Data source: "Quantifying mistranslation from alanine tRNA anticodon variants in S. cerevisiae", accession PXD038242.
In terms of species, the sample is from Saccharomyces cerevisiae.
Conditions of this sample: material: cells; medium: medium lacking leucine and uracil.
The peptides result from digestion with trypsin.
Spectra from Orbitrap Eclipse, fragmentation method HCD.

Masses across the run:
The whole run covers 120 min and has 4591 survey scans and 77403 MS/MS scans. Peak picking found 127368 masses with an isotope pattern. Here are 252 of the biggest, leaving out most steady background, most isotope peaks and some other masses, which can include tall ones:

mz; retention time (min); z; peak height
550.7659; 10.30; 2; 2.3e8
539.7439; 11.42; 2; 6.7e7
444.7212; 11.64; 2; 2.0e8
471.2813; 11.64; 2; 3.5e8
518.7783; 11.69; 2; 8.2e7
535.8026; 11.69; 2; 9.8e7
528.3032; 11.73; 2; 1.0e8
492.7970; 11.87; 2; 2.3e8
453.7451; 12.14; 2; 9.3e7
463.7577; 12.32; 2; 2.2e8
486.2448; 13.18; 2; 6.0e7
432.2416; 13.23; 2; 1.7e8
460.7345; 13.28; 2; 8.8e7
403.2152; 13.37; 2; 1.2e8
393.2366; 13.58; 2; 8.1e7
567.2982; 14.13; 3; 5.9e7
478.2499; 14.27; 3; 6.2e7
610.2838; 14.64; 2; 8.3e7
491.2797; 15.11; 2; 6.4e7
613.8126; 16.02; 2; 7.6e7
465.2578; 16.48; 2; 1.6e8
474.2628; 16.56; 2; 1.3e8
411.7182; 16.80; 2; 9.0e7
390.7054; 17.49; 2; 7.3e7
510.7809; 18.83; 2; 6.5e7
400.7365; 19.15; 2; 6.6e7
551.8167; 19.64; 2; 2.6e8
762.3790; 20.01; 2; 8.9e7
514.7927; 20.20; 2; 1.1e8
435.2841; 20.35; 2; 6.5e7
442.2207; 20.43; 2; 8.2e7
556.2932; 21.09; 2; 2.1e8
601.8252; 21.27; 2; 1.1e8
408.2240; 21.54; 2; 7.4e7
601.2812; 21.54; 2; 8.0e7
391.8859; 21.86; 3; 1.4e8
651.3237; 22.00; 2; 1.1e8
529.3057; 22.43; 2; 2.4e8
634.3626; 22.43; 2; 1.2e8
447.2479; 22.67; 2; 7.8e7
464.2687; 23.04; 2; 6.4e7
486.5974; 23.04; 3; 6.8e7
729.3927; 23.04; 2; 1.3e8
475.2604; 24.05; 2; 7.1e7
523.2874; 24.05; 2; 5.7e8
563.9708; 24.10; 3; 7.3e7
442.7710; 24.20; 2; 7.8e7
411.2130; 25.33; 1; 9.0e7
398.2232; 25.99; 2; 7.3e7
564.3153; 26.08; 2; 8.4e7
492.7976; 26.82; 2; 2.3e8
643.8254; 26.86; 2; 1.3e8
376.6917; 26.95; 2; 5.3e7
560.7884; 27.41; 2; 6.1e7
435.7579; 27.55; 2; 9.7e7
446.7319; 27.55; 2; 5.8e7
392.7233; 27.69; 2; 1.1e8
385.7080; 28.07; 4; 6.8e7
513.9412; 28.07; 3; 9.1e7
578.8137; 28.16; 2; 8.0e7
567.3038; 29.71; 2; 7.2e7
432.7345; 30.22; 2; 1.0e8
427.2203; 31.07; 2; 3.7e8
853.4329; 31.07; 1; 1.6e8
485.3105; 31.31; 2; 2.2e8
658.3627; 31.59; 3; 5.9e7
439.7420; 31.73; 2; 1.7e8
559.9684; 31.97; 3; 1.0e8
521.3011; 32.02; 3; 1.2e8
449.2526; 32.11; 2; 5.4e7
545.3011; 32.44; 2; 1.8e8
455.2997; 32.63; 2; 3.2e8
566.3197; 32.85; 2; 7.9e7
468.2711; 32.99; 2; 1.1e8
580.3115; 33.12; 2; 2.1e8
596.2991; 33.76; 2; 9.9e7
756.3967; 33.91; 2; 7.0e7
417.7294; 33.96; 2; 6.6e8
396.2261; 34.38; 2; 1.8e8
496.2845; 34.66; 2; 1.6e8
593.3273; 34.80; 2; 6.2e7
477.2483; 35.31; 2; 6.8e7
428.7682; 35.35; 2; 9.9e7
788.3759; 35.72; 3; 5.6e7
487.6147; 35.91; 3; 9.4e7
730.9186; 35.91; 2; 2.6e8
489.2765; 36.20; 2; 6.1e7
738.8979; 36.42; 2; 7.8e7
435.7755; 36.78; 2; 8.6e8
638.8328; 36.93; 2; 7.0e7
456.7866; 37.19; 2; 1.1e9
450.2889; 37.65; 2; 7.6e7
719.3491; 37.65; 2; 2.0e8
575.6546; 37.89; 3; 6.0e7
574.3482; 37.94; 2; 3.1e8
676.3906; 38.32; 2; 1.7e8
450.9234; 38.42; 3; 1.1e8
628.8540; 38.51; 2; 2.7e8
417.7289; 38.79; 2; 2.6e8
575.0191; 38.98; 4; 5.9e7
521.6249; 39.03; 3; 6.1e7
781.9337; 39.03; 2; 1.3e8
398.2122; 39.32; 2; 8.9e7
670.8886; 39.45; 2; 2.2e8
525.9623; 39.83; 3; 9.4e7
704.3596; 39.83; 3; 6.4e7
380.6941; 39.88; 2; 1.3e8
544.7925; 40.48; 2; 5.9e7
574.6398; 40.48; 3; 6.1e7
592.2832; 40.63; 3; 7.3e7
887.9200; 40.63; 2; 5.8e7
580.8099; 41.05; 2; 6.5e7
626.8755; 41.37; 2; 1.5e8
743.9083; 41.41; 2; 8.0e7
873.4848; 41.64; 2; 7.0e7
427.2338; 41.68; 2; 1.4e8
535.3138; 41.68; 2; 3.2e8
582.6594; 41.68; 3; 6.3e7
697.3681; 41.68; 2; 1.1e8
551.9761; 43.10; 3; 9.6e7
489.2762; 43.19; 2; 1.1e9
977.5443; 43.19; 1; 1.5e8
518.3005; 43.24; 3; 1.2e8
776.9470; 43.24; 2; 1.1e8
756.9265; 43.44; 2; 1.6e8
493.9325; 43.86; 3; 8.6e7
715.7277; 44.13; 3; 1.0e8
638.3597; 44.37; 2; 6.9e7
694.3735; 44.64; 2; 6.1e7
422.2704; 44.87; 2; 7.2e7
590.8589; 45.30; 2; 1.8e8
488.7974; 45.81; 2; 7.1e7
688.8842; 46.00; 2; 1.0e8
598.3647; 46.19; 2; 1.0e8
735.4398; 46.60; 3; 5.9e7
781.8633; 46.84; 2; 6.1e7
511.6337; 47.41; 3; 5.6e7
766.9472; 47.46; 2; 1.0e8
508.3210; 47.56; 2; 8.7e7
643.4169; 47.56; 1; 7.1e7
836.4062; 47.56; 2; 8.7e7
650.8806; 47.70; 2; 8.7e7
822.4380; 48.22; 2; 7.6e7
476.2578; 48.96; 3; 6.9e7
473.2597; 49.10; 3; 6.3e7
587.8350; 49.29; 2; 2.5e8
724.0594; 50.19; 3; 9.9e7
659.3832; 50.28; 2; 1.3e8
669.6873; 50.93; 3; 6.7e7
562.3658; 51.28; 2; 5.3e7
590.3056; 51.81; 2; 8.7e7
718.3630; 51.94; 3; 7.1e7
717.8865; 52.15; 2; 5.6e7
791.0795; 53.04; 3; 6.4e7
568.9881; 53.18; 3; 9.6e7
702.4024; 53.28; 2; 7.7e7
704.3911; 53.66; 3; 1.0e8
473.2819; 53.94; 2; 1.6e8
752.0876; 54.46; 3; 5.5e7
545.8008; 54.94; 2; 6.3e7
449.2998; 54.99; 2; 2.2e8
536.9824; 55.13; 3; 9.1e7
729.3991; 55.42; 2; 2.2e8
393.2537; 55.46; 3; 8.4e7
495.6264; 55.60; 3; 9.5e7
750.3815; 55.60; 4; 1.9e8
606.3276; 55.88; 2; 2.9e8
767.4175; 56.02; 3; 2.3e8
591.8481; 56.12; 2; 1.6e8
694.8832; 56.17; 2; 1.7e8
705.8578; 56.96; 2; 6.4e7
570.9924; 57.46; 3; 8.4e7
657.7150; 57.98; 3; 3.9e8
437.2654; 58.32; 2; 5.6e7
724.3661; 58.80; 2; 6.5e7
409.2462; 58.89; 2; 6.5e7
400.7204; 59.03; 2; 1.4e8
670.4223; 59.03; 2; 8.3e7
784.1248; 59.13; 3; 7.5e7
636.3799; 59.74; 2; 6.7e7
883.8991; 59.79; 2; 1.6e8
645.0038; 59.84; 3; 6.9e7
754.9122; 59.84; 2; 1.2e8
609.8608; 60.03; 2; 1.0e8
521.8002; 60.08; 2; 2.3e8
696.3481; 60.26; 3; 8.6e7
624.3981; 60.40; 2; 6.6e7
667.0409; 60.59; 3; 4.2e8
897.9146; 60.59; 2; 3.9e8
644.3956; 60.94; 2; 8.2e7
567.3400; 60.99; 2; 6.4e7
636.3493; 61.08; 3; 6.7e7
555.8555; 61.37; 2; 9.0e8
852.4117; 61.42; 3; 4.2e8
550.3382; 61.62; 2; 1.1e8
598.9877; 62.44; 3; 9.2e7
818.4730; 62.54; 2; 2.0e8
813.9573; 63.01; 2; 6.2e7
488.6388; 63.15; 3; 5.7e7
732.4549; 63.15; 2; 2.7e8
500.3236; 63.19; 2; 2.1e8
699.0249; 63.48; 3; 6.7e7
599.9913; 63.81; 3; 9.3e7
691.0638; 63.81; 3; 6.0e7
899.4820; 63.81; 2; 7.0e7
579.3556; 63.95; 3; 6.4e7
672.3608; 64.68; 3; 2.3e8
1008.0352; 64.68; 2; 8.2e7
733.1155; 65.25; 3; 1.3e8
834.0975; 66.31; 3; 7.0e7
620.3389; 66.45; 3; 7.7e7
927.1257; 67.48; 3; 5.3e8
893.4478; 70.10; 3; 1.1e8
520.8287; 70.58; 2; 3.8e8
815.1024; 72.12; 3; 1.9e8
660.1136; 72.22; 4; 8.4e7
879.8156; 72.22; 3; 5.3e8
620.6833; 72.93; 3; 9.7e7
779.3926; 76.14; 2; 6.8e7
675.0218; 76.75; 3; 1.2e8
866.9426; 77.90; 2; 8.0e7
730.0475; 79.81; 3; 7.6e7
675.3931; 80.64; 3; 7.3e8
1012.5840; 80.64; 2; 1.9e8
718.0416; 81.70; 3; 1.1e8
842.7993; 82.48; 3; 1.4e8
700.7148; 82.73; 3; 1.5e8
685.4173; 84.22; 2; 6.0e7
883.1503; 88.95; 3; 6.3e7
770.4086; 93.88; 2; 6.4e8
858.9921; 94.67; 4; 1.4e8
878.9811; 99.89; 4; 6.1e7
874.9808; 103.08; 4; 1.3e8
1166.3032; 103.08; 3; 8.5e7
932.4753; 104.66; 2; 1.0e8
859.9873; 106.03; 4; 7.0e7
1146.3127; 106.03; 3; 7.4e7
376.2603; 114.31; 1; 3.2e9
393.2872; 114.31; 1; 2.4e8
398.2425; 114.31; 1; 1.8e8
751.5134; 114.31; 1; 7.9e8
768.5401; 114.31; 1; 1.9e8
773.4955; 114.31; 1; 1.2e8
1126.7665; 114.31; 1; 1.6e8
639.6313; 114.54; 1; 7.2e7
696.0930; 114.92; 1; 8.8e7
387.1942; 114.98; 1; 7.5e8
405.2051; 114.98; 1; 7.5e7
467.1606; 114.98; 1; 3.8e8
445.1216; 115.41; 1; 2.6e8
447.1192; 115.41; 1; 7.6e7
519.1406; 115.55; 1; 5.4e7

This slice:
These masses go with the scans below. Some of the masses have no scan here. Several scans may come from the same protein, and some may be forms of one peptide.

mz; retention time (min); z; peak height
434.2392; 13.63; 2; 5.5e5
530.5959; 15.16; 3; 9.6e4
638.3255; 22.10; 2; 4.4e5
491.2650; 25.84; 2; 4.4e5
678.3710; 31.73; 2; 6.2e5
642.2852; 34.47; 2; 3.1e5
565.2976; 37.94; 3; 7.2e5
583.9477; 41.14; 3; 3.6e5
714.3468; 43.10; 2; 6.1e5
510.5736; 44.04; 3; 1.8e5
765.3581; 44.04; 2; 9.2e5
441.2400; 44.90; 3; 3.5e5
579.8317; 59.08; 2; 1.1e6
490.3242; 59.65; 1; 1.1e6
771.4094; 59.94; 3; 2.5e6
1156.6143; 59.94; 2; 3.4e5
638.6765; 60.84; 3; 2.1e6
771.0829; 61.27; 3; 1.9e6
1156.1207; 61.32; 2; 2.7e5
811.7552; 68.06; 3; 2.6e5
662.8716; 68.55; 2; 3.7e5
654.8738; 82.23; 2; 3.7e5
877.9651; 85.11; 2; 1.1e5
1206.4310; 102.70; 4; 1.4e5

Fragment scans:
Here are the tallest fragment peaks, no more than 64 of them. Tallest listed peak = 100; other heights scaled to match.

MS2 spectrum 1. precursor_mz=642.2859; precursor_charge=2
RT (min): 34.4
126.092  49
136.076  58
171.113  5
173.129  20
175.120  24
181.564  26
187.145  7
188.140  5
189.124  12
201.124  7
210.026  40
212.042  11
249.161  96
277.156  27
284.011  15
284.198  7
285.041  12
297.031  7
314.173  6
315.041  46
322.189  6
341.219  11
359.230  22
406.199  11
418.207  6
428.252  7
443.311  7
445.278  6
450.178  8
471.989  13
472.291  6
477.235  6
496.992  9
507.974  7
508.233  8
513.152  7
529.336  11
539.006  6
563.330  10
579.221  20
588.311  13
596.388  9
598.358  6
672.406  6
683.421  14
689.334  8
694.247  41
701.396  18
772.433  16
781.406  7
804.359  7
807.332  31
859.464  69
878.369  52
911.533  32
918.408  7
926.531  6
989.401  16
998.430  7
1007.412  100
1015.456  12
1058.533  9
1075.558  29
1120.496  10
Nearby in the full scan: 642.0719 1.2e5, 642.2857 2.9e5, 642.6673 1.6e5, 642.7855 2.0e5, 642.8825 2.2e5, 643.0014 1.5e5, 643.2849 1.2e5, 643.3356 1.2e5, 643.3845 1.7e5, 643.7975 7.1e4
Shortlist:
- YIEALDEC(cam)DR	0.99
Peaks accounted for: [(1007.412, "y8"), (249.161, "a2"), (136.076, "Imm-Y"), (878.369, "y7"), (694.247, "y5"), (807.332, "y6"), (277.156, "b2"), (175.120, "y1"), (579.221, "y4"), (989.401, "y8-H2O"), (406.199, "b3"), (1120.496, "y9"), (450.178, "y3"), (477.235, "b4"), (314.173, "internal IEA")]

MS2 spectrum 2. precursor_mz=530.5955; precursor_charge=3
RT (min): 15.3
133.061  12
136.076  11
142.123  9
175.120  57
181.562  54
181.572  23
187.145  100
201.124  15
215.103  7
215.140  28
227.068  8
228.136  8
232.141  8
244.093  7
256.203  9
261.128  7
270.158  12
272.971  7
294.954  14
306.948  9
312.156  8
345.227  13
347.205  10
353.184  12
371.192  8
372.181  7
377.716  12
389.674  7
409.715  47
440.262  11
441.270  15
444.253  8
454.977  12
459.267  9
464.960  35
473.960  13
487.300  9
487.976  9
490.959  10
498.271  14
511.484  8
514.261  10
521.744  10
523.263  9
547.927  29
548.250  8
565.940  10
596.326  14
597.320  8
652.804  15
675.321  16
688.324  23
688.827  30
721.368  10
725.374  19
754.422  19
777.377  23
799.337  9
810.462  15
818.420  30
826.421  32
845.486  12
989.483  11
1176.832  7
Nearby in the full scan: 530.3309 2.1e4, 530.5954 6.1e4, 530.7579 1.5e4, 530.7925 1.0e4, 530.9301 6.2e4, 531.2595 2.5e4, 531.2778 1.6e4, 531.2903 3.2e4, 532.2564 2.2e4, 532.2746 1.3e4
Shortlist:
- TIASGGNYTEHNK(ac)R	0.99
Peaks accounted for: [(187.145, "a2"), (175.120, "y1"), (826.421, "y6"), (688.827, "y12++ M+1"), (215.140, "b2"), (688.324, "y12++"), (725.374, "y5"), (652.804, "y11++"), (596.326, "y4"), (345.227, "y2"), (136.076, "Imm-Y"), (989.483, "y7"), (459.267, "y3")]

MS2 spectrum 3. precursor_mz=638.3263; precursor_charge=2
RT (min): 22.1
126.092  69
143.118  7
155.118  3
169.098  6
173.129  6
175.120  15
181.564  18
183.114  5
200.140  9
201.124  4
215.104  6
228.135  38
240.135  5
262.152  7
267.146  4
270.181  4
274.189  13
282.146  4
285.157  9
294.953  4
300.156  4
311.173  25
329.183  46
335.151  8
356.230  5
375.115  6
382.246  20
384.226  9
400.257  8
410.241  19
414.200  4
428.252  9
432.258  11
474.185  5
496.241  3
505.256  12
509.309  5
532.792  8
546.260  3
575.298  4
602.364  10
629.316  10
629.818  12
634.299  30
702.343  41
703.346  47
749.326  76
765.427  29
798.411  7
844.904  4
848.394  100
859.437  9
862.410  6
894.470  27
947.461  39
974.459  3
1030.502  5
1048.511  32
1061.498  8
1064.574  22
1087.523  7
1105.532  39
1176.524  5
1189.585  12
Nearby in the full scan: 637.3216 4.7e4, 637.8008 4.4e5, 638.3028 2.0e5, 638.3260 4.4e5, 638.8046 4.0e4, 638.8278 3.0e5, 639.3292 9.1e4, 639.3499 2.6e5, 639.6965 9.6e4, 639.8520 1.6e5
Shortlist:
- K(ac)GTVVDEK(ac)C(cam)R	0.90
Peaks accounted for: [(848.394, "y6"), (749.326, "y5"), (126.092, "Imm-K(ac)-NH3"), (329.183, "b3"), (1105.532, "y9"), (947.461, "y7"), (228.135, "b2"), (1048.511, "y8"), (634.299, "y4"), (311.173, "b3-H2O"), (410.241, "b4-H2O"), (175.120, "y1"), (505.256, "y3"), (629.818, "prec-H2O++ M+1"), (629.316, "prec-H2O++"), (200.140, "a2"), (428.252, "b4"), (400.257, "a4"), (335.151, "y2"), (143.118, "a1"), (1087.523, "y9-H2O"), (215.104, "internal VD"), (173.129, "internal TV-CO"), (1030.502, "y8-H2O"), (183.114, "internal TV-H2O"), (509.309, "b5-H2O"), (282.146, "internal EK(ac)-H2O"), (201.124, "internal TV"), (300.156, "internal EK(ac)")]

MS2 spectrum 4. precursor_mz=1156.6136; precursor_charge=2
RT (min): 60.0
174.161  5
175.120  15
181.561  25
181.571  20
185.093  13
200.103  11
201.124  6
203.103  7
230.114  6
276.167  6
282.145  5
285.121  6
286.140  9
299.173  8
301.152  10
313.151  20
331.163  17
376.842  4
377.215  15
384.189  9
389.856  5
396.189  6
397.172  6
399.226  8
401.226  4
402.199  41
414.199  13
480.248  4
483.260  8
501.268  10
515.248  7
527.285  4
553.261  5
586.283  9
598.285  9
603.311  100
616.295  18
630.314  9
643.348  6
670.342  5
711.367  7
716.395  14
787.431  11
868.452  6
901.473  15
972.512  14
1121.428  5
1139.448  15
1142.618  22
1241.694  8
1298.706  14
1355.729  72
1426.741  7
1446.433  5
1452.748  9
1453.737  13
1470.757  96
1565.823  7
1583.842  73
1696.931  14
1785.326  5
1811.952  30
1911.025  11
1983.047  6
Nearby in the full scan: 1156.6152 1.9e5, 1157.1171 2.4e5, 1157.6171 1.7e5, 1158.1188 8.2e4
Shortlist:
- TTQAVDIINGGVK(carb)ANALPETTR	0.90
Peaks accounted for: [(603.311, "y5"), (1470.757, "y14"), (1583.842, "y15"), (402.199, "b4"), (1811.952, "y17"), (313.151, "b3-H2O"), (616.295, "b6"), (331.163, "b3"), (175.120, "y1"), (901.473, "y8"), (377.215, "y3"), (1696.931, "y16"), (716.395, "y6"), (972.512, "y9"), (1453.737, "y14-NH3"), (185.093, "b2-H2O"), (414.199, "internal QAVD"), (787.431, "y7"), (1911.025, "y18"), (200.103, "internal QA"), (501.268, "b5"), (301.152, "internal TQA"), (1452.748, "y14-H2O"), (598.285, "b6-H2O"), (286.140, "internal AVD"), (586.283, "y5-NH3"), (384.189, "b4-H2O"), (483.260, "b5-H2O"), (399.226, "internal AVDI"), (299.173, "internal QAV"), (711.367, "b7-H2O"), (203.103, "b2"), (276.167, "y2"), (230.114, "internal TQ")]

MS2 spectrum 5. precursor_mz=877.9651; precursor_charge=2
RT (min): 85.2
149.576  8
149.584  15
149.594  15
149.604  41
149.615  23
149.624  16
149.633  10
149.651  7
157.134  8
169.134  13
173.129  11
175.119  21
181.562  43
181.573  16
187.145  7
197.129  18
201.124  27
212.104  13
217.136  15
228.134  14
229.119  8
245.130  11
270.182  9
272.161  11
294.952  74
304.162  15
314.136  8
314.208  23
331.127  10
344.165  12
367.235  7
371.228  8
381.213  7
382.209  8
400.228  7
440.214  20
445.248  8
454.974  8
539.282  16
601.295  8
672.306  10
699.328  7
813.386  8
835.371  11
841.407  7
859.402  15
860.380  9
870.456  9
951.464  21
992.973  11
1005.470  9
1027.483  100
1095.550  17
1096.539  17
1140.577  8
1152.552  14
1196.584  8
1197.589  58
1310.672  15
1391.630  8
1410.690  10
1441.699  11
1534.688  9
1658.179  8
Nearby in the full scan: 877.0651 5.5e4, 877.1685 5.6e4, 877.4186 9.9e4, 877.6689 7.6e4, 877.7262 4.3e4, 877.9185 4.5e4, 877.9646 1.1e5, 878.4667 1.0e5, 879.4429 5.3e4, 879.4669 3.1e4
Shortlist:
- TVLMIGIPFQYTESR	0.99
Peaks accounted for: [(1027.483, "y8"), (1197.589, "y10"), (201.124, "b2"), (314.208, "b3"), (175.119, "y1"), (1310.672, "y11"), (173.129, "a2"), (445.248, "b4"), (1140.577, "y9")]

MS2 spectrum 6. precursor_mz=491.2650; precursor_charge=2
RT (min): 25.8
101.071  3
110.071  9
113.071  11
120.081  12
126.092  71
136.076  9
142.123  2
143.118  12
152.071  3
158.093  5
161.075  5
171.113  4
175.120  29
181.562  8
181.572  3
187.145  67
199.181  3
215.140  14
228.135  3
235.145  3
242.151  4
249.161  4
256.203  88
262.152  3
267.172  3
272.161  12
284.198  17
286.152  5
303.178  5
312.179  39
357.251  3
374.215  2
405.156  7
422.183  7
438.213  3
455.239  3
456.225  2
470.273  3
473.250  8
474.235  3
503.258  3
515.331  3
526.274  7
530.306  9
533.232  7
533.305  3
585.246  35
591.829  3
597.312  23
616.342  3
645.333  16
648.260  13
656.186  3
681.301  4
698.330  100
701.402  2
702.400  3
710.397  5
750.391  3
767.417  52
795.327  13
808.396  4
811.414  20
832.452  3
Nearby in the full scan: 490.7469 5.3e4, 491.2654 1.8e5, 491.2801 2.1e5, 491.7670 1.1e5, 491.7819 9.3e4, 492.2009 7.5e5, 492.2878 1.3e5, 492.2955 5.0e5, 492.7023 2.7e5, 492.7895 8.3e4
Shortlist:
- K(ac)IIYC(cam)SR	0.99
Peaks accounted for: [(698.330, "y5"), (256.203, "a2"), (126.092, "Imm-K(ac)-NH3"), (585.246, "y4"), (175.120, "y1"), (811.414, "y6"), (284.198, "b2"), (143.118, "a1"), (272.161, "b4-NH3++"), (136.076, "Imm-Y"), (422.183, "y3"), (405.156, "y3-NH3"), (158.093, "y1-NH3"), (681.301, "y5-NH3"), (267.172, "b2-NH3"), (262.152, "y2")]

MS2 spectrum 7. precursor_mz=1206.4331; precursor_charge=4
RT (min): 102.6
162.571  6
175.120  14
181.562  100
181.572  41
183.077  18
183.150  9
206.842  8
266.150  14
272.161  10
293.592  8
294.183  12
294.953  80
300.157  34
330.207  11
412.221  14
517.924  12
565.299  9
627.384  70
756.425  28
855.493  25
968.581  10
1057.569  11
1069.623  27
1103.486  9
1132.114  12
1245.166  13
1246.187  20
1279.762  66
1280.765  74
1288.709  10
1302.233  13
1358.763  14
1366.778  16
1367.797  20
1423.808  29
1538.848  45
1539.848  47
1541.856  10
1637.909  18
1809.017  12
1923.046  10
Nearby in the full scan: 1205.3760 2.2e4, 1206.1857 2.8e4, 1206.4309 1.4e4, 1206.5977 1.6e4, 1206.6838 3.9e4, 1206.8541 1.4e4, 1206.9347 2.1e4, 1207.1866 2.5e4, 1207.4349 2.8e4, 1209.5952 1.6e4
Shortlist: not identified

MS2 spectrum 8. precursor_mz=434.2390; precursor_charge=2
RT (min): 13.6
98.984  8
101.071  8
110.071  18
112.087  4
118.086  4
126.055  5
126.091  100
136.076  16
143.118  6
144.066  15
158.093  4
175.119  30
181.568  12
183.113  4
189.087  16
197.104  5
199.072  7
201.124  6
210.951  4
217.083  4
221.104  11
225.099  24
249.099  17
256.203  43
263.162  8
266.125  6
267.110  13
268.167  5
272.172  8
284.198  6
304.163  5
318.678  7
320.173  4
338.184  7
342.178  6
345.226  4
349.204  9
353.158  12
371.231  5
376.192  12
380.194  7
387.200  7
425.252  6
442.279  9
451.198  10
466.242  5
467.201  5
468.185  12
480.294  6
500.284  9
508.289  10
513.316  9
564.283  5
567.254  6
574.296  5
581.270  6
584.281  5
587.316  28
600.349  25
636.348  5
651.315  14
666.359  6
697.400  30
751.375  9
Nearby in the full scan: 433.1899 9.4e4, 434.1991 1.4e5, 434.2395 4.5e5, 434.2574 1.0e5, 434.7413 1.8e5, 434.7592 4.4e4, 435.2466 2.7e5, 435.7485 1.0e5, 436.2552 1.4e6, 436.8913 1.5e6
Shortlist:
- K(ac)LSHQNV	0.99
Peaks accounted for: [(126.091, "Imm-K(ac)-NH3"), (256.203, "a2"), (110.071, "Imm-H"), (508.289, "b4"), (101.071, "Imm-Q"), (318.678, "b5++"), (342.178, "y3-H2O"), (480.294, "a4"), (567.254, "y5-NH3"), (284.198, "b2"), (143.118, "a1"), (371.231, "b3"), (636.348, "b5"), (584.281, "y5"), (118.086, "y1")]

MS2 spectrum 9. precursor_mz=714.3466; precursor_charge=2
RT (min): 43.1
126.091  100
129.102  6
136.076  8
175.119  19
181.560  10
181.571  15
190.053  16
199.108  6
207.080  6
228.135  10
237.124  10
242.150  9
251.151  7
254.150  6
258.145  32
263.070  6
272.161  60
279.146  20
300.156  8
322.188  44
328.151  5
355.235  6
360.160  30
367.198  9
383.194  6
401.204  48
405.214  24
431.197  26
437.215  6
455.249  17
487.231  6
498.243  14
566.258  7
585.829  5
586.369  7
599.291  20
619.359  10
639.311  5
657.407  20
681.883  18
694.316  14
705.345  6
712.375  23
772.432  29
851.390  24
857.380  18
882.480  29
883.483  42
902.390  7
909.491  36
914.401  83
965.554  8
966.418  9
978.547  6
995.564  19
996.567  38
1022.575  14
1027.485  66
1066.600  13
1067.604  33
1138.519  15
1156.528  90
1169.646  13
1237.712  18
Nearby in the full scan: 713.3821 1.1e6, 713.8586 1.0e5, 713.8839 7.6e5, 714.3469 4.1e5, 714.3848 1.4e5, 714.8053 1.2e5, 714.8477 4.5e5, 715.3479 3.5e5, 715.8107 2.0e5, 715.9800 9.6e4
Shortlist:
- TK(ac)ELGYQEDFR	0.99
Peaks accounted for: [(126.091, "Imm-K(ac)-NH3"), (1156.528, "y9"), (914.401, "y7"), (1027.485, "y8"), (272.161, "b2"), (401.204, "b3"), (322.188, "y2"), (175.119, "y1"), (857.380, "y6"), (1138.519, "y9-H2O"), (694.316, "y5"), (136.076, "Imm-Y"), (300.156, "internal ELG"), (566.258, "y4"), (254.150, "b2-H2O"), (705.345, "prec-H2O++"), (383.194, "b3-H2O"), (487.231, "b8-H2O++"), (437.215, "y3")]

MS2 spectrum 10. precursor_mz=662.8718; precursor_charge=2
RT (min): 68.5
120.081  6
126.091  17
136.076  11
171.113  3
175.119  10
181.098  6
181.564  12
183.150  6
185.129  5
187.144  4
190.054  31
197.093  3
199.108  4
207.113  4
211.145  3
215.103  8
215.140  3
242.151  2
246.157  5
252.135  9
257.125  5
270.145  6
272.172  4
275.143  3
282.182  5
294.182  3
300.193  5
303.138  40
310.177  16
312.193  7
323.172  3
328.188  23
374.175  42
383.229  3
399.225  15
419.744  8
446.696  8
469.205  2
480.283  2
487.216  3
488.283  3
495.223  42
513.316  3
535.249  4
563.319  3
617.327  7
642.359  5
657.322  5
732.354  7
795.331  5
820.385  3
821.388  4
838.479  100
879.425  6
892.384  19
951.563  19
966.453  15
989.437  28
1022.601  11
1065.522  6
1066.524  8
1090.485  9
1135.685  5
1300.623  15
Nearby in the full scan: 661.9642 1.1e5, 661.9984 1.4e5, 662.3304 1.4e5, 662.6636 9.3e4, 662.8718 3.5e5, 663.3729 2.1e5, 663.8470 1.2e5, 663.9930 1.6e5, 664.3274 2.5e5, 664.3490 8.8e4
Shortlist:
- (ac)-M(ox)IALPVEK(ac)APR	0.99
Peaks accounted for: [(838.479, "y7"), (374.175, "b3"), (303.138, "b2"), (190.054, "b1"), (951.563, "y8"), (126.091, "Imm-K(ac)-NH3"), (310.177, "b3-CH4SO"), (399.225, "internal VEK(ac)"), (1022.601, "y9"), (175.119, "y1"), (419.744, "y7++"), (183.150, "internal LP-CO"), (282.182, "internal ALP"), (642.359, "y5"), (185.129, "internal IA"), (1135.685, "y10"), (272.172, "y2"), (513.316, "y4"), (211.145, "internal LP"), (275.143, "a2"), (242.151, "internal K(ac)A")]

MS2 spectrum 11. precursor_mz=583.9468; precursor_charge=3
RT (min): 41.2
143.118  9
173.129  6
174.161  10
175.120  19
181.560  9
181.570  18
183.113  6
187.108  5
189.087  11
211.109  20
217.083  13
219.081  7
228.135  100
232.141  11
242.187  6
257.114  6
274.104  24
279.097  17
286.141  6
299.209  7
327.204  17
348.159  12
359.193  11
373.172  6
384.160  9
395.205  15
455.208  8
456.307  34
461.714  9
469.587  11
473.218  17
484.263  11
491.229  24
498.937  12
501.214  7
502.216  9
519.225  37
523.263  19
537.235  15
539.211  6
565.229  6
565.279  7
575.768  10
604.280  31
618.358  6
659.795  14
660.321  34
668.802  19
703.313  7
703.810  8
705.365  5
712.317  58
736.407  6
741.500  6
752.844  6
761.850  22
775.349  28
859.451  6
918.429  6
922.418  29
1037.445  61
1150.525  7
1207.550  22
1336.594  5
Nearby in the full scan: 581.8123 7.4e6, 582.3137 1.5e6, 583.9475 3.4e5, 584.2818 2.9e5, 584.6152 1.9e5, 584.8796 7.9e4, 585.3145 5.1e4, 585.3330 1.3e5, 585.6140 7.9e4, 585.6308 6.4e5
Shortlist:
- GK(ac)VSEGIDFDHQYGR	0.99
Peaks accounted for: [(228.135, "b2"), (1037.445, "y8"), (712.317, "y12++"), (519.225, "y8++"), (660.321, "y5"), (604.280, "y10++"), (922.418, "y7"), (775.349, "y6"), (274.104, "internal SEG"), (1207.550, "y10"), (761.850, "y13++"), (211.109, "b2-NH3"), (668.802, "y11++"), (523.263, "y4"), (175.120, "y1"), (327.204, "b3"), (395.205, "y3"), (659.795, "y11-H2O++"), (217.083, "internal SE"), (189.087, "internal SE-CO"), (232.141, "y2"), (575.768, "y9++"), (143.118, "Imm-K(ac)"), (461.714, "y7++"), (703.810, "y12-NH3++"), (703.313, "y12-H2O++"), (299.209, "a3"), (1150.525, "y9"), (286.141, "internal GID"), (752.844, "y13-H2O++"), (373.172, "internal VSEG"), (187.108, "internal VS"), (1336.594, "y11")]

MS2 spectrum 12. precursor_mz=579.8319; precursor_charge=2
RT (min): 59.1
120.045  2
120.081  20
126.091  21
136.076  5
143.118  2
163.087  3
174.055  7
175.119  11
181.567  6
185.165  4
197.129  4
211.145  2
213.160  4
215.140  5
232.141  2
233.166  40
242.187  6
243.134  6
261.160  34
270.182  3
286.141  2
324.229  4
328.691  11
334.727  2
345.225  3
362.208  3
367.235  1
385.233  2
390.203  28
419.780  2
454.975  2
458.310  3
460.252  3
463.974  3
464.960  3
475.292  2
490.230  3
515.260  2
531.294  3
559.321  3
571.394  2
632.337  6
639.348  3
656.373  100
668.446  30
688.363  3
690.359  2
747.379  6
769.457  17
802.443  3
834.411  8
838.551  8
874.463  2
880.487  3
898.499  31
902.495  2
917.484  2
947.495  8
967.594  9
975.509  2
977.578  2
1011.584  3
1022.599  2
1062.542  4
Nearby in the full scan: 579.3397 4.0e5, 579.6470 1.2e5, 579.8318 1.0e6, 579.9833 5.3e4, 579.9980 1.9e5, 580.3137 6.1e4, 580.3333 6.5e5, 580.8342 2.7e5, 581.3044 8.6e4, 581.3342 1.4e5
Shortlist:
- FLEIPVK(ac)DR	0.99
Peaks accounted for: [(656.373, "y5"), (233.166, "a2"), (261.160, "b2"), (898.499, "y7"), (390.203, "b3"), (126.091, "Imm-K(ac)-NH3"), (120.081, "Imm-F"), (769.457, "y6"), (175.119, "y1"), (328.691, "y5++"), (242.187, "internal VK(ac)-CO"), (243.134, "internal LE"), (215.140, "internal LE-CO"), (197.129, "internal PV"), (270.182, "internal VK(ac)"), (880.487, "y7-H2O"), (639.348, "y5-NH3"), (460.252, "y3"), (362.208, "a3"), (1011.584, "y8"), (559.321, "y4"), (143.118, "Imm-K(ac)"), (211.145, "internal IP"), (385.233, "y6++"), (286.141, "internal K(ac)D"), (367.235, "internal PVK(ac)")]

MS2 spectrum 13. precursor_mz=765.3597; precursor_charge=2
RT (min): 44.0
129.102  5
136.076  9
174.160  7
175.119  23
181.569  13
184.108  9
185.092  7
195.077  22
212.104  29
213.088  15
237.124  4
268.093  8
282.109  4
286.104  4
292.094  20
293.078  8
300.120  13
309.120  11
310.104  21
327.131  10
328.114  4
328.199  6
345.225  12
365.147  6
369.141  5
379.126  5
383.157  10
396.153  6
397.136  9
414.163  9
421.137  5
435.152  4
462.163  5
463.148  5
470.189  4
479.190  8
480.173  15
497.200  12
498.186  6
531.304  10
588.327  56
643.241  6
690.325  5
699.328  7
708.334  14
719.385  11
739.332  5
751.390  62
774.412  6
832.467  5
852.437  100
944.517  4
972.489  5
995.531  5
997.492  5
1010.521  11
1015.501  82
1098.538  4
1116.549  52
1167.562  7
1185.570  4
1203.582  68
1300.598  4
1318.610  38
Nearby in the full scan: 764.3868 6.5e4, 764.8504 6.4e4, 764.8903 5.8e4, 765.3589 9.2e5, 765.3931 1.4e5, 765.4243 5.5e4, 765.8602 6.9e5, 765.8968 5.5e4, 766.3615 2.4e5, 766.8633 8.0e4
Shortlist:
- NPDSTYTYGWK(ac)R	0.99
Peaks accounted for: [(852.437, "y6"), (1015.501, "y7"), (1203.582, "y9"), (751.390, "y5"), (588.327, "y4"), (1116.549, "y8"), (1318.610, "y10"), (212.104, "b2"), (175.119, "y1"), (195.077, "b2-NH3"), (310.104, "b3-NH3"), (213.088, "internal PD"), (708.334, "y11++"), (300.120, "internal PDS"), (345.225, "y2"), (497.200, "b5-H2O"), (309.120, "b3-H2O"), (531.304, "y3"), (327.131, "b3"), (414.163, "b4"), (184.108, "a2"), (397.136, "b4-NH3"), (136.076, "Imm-Y"), (185.092, "internal PD-CO"), (699.328, "y11-H2O++"), (328.199, "y2-NH3"), (396.153, "b4-H2O"), (498.186, "b5-NH3"), (997.492, "y7-H2O"), (1185.570, "y9-H2O"), (1098.538, "y8-H2O"), (282.109, "internal PDS-H2O"), (1300.598, "y10-H2O")]

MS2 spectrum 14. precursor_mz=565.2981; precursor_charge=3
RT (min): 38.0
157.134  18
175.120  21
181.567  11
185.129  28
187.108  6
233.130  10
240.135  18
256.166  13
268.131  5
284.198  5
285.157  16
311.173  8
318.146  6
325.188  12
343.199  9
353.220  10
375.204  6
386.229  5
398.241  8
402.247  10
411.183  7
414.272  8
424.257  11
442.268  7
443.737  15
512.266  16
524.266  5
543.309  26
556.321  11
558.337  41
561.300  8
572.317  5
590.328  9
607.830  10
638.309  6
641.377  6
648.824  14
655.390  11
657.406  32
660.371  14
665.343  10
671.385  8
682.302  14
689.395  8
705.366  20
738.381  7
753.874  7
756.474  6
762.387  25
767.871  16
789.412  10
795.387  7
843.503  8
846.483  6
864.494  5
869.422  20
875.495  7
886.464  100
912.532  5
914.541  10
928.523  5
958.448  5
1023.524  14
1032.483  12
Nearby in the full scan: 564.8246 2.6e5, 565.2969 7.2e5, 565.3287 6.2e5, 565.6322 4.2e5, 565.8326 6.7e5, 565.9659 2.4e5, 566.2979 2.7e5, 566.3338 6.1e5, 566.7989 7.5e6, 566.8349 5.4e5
Shortlist:
- K(ac)NLC(cam)LHPEVSK(ac)ER	0.90
Peaks accounted for: [(886.464, "y7"), (762.387, "y12++"), (175.120, "y1"), (705.366, "y11++"), (285.157, "b2"), (512.266, "y8++"), (443.737, "y7++"), (648.824, "y10++"), (1023.524, "y8"), (660.371, "y5"), (789.412, "y6"), (561.300, "y4"), (398.241, "b3"), (753.874, "y12-NH3++"), (411.183, "internal C(cam)LH"), (268.131, "b2-NH3"), (524.266, "internal LC(cam)LH")]

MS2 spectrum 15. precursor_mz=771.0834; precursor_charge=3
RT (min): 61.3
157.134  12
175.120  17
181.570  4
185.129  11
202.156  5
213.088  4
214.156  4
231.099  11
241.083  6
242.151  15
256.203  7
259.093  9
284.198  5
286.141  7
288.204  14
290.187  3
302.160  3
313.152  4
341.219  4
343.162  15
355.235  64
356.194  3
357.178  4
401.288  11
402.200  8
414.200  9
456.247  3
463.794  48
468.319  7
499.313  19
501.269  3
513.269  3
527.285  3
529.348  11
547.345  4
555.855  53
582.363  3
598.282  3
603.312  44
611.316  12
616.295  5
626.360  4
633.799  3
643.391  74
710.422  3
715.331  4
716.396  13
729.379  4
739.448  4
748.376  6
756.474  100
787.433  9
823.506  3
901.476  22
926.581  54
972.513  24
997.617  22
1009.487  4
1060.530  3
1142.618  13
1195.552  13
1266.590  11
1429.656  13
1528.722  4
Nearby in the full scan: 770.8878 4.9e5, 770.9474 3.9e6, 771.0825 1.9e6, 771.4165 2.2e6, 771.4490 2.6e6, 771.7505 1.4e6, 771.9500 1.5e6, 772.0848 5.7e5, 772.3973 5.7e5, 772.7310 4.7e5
Against scan 4, the neutral mass is about 0.98 Da lighter. Recurring here: that scan's b5, b6, y1, y5, y6, y7, y8 and y9.
Shortlist:
- TTQAVDIINGGVK(ac)ANALPETTR	0.99
Peaks accounted for: [(603.312, "y5"), (972.513, "y9"), (901.476, "y8"), (175.120, "y1"), (1142.618, "y10"), (716.396, "y6"), (787.433, "y7"), (402.200, "b4"), (616.295, "b6"), (729.379, "b7"), (313.152, "b3-H2O"), (598.282, "b6-H2O"), (501.269, "b5"), (302.160, "y5++")]

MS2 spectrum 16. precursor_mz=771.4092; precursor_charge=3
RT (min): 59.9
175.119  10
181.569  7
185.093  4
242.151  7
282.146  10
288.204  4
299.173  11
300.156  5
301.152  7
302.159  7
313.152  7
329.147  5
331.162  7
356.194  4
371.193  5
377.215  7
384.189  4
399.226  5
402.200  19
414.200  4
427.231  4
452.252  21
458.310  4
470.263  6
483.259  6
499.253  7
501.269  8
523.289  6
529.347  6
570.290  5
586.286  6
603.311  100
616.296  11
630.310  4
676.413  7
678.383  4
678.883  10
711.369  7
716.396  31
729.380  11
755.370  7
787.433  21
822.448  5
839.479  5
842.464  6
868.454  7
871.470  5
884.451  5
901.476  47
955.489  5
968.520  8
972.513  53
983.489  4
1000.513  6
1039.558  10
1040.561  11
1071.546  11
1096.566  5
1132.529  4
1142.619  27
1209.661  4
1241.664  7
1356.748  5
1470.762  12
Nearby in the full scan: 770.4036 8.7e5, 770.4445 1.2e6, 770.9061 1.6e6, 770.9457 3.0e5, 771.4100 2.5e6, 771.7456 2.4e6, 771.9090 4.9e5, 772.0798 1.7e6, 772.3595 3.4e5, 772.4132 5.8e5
Relative to scan 15, the neutral mass is about 0.98 Da heavier. Recurring here: scan 15's y1, y5, y5++, y6, y7, y8, y9 and y10.
Shortlist:
- TTQAVDIIN(deam)GGVK(ac)ANALPETTR	0.90
Peaks accounted for: [(603.311, "y5"), (972.513, "y9"), (901.476, "y8"), (716.396, "y6"), (1142.619, "y10"), (787.433, "y7"), (402.200, "b4"), (1470.762, "y14"), (299.173, "internal QAV"), (616.296, "b6"), (729.380, "b7"), (175.119, "y1"), (501.269, "b5"), (377.215, "y3"), (242.151, "internal K(ac)A"), (302.159, "y5++"), (313.152, "b3-H2O"), (301.152, "internal TQA"), (711.369, "b7-H2O"), (331.162, "b3"), (586.286, "y5-NH3"), (483.259, "b5-H2O"), (842.464, "b8"), (955.489, "y9-NH3"), (399.226, "internal AVDI"), (884.451, "y8-NH3"), (329.147, "internal N(deam)GGV"), (356.194, "internal K(ac)AN"), (384.189, "b4-H2O"), (427.231, "internal K(ac)ANA"), (414.200, "internal QAVD"), (185.093, "b2-H2O")]

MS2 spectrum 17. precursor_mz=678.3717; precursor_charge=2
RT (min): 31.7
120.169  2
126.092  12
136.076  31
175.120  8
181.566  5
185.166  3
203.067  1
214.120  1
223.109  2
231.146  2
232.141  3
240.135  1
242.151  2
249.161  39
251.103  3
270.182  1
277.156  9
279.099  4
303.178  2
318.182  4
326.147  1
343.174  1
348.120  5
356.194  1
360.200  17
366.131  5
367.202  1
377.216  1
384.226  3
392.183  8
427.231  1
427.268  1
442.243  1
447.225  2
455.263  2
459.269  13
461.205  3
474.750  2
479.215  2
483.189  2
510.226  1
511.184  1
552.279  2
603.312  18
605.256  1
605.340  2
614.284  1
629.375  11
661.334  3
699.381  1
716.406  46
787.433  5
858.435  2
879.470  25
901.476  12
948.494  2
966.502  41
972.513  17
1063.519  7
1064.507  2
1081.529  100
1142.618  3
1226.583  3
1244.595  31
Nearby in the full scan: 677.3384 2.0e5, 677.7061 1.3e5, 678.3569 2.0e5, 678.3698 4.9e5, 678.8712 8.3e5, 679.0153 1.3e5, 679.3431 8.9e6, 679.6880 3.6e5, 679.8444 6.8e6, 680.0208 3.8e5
Relative to scan 15, the neutral mass is about 955.50 Da lighter. Shared peaks include scan 15's y1, y5, y7, y8, y9 and y10.
Shortlist:
- GGVK(ac)ANALPETTR	0.99
Peaks accounted for: [(603.312, "y5"), (972.513, "y9"), (126.092, "Imm-K(ac)-NH3"), (901.476, "y8"), (175.120, "y1"), (787.433, "y7"), (384.226, "b4"), (1142.618, "y10"), (455.263, "b5"), (552.279, "b6-NH3"), (214.120, "b3"), (427.231, "internal K(ac)ANA"), (356.194, "internal K(ac)AN"), (367.202, "b4-NH3"), (427.268, "a5"), (377.216, "y3")]

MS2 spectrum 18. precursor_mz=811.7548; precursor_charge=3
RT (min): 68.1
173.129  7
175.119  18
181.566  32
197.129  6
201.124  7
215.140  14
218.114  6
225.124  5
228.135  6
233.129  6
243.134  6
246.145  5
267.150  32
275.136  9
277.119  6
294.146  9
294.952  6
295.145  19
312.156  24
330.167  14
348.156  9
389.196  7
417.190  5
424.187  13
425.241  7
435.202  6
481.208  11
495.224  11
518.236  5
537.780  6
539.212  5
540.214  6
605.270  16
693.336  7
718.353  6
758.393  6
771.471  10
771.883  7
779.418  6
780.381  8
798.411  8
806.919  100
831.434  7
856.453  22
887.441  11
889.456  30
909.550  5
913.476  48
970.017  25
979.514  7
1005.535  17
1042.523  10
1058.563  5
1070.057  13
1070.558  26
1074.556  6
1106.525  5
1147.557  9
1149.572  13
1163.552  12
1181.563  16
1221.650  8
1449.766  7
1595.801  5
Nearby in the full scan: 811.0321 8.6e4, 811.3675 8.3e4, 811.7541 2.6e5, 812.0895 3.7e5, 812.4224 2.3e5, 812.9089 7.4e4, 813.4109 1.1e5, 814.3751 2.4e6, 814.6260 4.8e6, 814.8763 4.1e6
Shortlist:
- FFEALNVPGK(ac)VDESERGEVLR	0.90
Peaks accounted for: [(806.919, "y14++"), (913.476, "y16++"), (267.150, "a2"), (1070.558, "y19++ M+1"), (970.017, "y17++"), (856.453, "y15++"), (295.145, "b2"), (175.119, "y1"), (1005.535, "y18++"), (1070.057, "y19++"), (424.187, "b3"), (495.224, "b4"), (348.156, "internal FEA"), (798.411, "y14-NH3++"), (537.780, "y9++"), (1074.556, "y9"), (228.135, "internal LN"), (758.393, "y13++"), (277.119, "internal FE"), (197.129, "internal VP"), (1595.801, "y14-NH3")]

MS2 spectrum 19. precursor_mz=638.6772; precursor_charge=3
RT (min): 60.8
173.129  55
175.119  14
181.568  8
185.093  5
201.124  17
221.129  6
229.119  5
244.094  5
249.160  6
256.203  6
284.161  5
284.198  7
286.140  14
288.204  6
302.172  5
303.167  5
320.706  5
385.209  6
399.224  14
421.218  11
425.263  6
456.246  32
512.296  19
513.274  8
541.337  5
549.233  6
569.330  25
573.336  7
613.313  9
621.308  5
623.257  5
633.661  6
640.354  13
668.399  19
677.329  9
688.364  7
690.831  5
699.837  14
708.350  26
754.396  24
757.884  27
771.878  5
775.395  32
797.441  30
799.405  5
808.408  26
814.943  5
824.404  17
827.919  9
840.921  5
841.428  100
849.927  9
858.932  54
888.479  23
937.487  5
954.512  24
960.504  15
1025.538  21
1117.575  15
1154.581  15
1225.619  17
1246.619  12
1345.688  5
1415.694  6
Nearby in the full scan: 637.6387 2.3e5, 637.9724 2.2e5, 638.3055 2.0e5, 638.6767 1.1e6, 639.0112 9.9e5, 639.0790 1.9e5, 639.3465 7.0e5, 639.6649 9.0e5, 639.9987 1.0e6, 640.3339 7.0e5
Shortlist:
- K(ac)DK(ac)LVEYISNQSHLR	0.75
- (ac)-KDK(ac)LVEYISNQSHLR	0.10
Positional isomers that this scan does not fully resolve.
Peaks accounted for under the best match: [(841.428, "y7"), (173.129, "internal IS-CO"), (456.246, "b3"), (797.441, "b6"), (569.330, "b4"), (754.396, "y6"), (954.512, "y8"), (512.296, "y4"), (668.399, "b5"), (201.124, "internal IS"), (824.404, "y7-NH3"), (1117.575, "y9"), (960.504, "b7"), (399.224, "b6++"), (286.140, "b2"), (175.119, "y1"), (640.354, "y5"), (1246.619, "y10"), (421.218, "y7++"), (284.198, "internal K(ac)L"), (288.204, "y2"), (256.203, "internal K(ac)L-CO"), (425.263, "y3"), (1345.688, "y11"), (541.337, "a4"), (814.943, "y13++"), (229.119, "internal VE"), (937.487, "y8-NH3")]

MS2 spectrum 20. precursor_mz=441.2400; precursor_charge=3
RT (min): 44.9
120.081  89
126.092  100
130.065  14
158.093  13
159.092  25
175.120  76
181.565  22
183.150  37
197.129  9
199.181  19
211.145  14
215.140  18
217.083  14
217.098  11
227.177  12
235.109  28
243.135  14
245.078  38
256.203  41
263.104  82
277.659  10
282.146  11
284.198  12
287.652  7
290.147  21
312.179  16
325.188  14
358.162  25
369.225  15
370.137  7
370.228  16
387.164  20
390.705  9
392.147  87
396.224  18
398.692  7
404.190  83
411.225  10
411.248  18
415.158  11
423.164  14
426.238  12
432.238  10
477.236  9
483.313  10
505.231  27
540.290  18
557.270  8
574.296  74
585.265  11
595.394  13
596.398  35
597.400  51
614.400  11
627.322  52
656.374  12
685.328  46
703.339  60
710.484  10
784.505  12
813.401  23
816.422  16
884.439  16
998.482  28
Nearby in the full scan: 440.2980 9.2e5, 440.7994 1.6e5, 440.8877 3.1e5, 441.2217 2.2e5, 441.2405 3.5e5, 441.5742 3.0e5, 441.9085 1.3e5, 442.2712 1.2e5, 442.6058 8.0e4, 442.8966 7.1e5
Shortlist:
- IPINAWSEVHR	0.99
Peaks accounted for: [(175.120, "y1"), (574.296, "b10++"), (627.322, "y5"), (183.150, "a2"), (998.482, "y8"), (159.092, "Imm-W"), (813.401, "y6"), (540.290, "y4"), (396.224, "internal PINA"), (411.248, "y3"), (312.179, "y2"), (884.439, "y7"), (211.145, "b2"), (325.188, "internal PIN"), (158.093, "y1-NH3"), (398.692, "y6-NH3++")]

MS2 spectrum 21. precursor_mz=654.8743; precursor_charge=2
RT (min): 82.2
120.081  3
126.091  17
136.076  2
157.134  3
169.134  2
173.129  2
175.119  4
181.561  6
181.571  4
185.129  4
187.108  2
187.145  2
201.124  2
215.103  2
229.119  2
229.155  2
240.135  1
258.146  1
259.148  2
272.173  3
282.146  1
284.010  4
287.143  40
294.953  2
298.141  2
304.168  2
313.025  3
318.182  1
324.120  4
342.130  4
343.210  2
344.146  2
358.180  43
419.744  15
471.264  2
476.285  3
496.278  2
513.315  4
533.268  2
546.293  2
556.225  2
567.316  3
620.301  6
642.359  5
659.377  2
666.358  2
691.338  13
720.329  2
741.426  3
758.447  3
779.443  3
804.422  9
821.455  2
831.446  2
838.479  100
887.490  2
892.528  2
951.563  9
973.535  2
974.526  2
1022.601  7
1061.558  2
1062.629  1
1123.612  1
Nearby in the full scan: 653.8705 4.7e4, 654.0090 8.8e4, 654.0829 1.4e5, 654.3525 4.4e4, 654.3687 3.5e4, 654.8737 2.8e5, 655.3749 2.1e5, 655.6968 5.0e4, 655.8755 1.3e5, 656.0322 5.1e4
Against scan 10, this peptide measures about 16.00 Da lighter. The peaks in common include scan 10's y1, y2, y4, y5, y7, y7++, y8 and y9. Shifted by that mass: that scan's b2 to 287.143, b3 to 358.180.
Shortlist:
- (ac)-MIALPVEK(ac)APR	0.99
Peaks accounted for: [(838.479, "y7"), (358.180, "b3"), (287.143, "b2"), (126.091, "Imm-K(ac)-NH3"), (419.744, "y7++"), (951.563, "y8"), (1022.601, "y9"), (642.359, "y5"), (513.315, "y4"), (175.119, "y1"), (185.129, "internal IA"), (272.173, "y2"), (741.426, "y6"), (476.285, "y8++"), (567.316, "internal PVEK(ac)A"), (157.134, "internal IA-CO"), (229.119, "internal VE"), (259.148, "a2"), (343.210, "y3"), (821.455, "y7-NH3"), (496.278, "internal PVEK(ac)"), (471.264, "b4"), (201.124, "internal VE-CO")]

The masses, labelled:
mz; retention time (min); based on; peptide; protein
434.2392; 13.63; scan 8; K(ac)LSHQNV; PNS1
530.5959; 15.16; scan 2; TIASGGNYTEHNK(ac)R; COT1
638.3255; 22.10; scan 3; K(ac)GTVVDEK(ac)C(cam)R; RAD3
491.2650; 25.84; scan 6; K(ac)IIYC(cam)SR; RAD3
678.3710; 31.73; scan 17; GGVK(ac)ANALPETTR; CPS1
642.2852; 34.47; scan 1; YIEALDEC(cam)DR; MGR3
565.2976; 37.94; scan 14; K(ac)NLC(cam)LHPEVSK(ac)ER; RAD3
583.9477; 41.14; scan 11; GK(ac)VSEGIDFDHQYGR; RAD3
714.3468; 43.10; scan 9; TK(ac)ELGYQEDFR; RAD3
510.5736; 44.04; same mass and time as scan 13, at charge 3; NPDSTYTYGWK(ac)R; COT1
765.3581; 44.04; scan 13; NPDSTYTYGWK(ac)R; COT1
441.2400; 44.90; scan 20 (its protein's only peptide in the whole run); IPINAWSEVHR; YMR130W (rests on one peptide)
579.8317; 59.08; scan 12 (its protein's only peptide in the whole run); FLEIPVK(ac)DR; THI7 (rests on one peptide)
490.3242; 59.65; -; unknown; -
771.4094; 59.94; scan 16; TTQAVDIIN(deam)GGVK(ac)ANALPETTR; CPS1
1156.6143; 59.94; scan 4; TTQAVDIINGGVK(carb)ANALPETTR; CPS1
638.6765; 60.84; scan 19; K(ac)DK(ac)LVEYISNQSHLR (site uncertain); CPS1
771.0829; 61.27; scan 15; TTQAVDIINGGVK(ac)ANALPETTR; CPS1
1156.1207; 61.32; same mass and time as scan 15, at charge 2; TTQAVDIINGGVK(ac)ANALPETTR; CPS1
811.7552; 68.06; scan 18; FFEALNVPGK(ac)VDESERGEVLR; MGR3
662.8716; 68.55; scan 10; (ac)-M(ox)IALPVEK(ac)APR; CPS1
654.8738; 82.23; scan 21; (ac)-MIALPVEK(ac)APR; CPS1
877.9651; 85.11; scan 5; TVLMIGIPFQYTESR; RAD3
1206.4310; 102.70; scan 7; unknown; -

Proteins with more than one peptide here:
- Scans 1 and 18: 2 peptides of Mitochondrial inner membrane i-AAA protease supercomplex subunit MGR3 (MGR3, Q04472). These scans cover residues 134-143 and 184-204 of its 501 residues.
- Scans 2 and 13: 2 peptides of Vacuolar zinc transporter COT1 (COT1, P32798). These scans cover residues 64-75 and 222-235 of its 439 residues.
- Scans 3, 5, 6, 9, 11 and 14: 6 peptides of General transcription and DNA repair factor IIH helicase subunit XPD/RAD3 (RAD3, P06839). These scans cover residues 68-74, 94-104, 112-134 and 604-633 of its 778 residues.
- Scans 4, 10, 15, 16, 17, 19 and 21: 4 peptides of Carboxypeptidase S (CPS1, P27614). These scans cover residues 1-11, 372-386 and 391-412 of its 576 residues.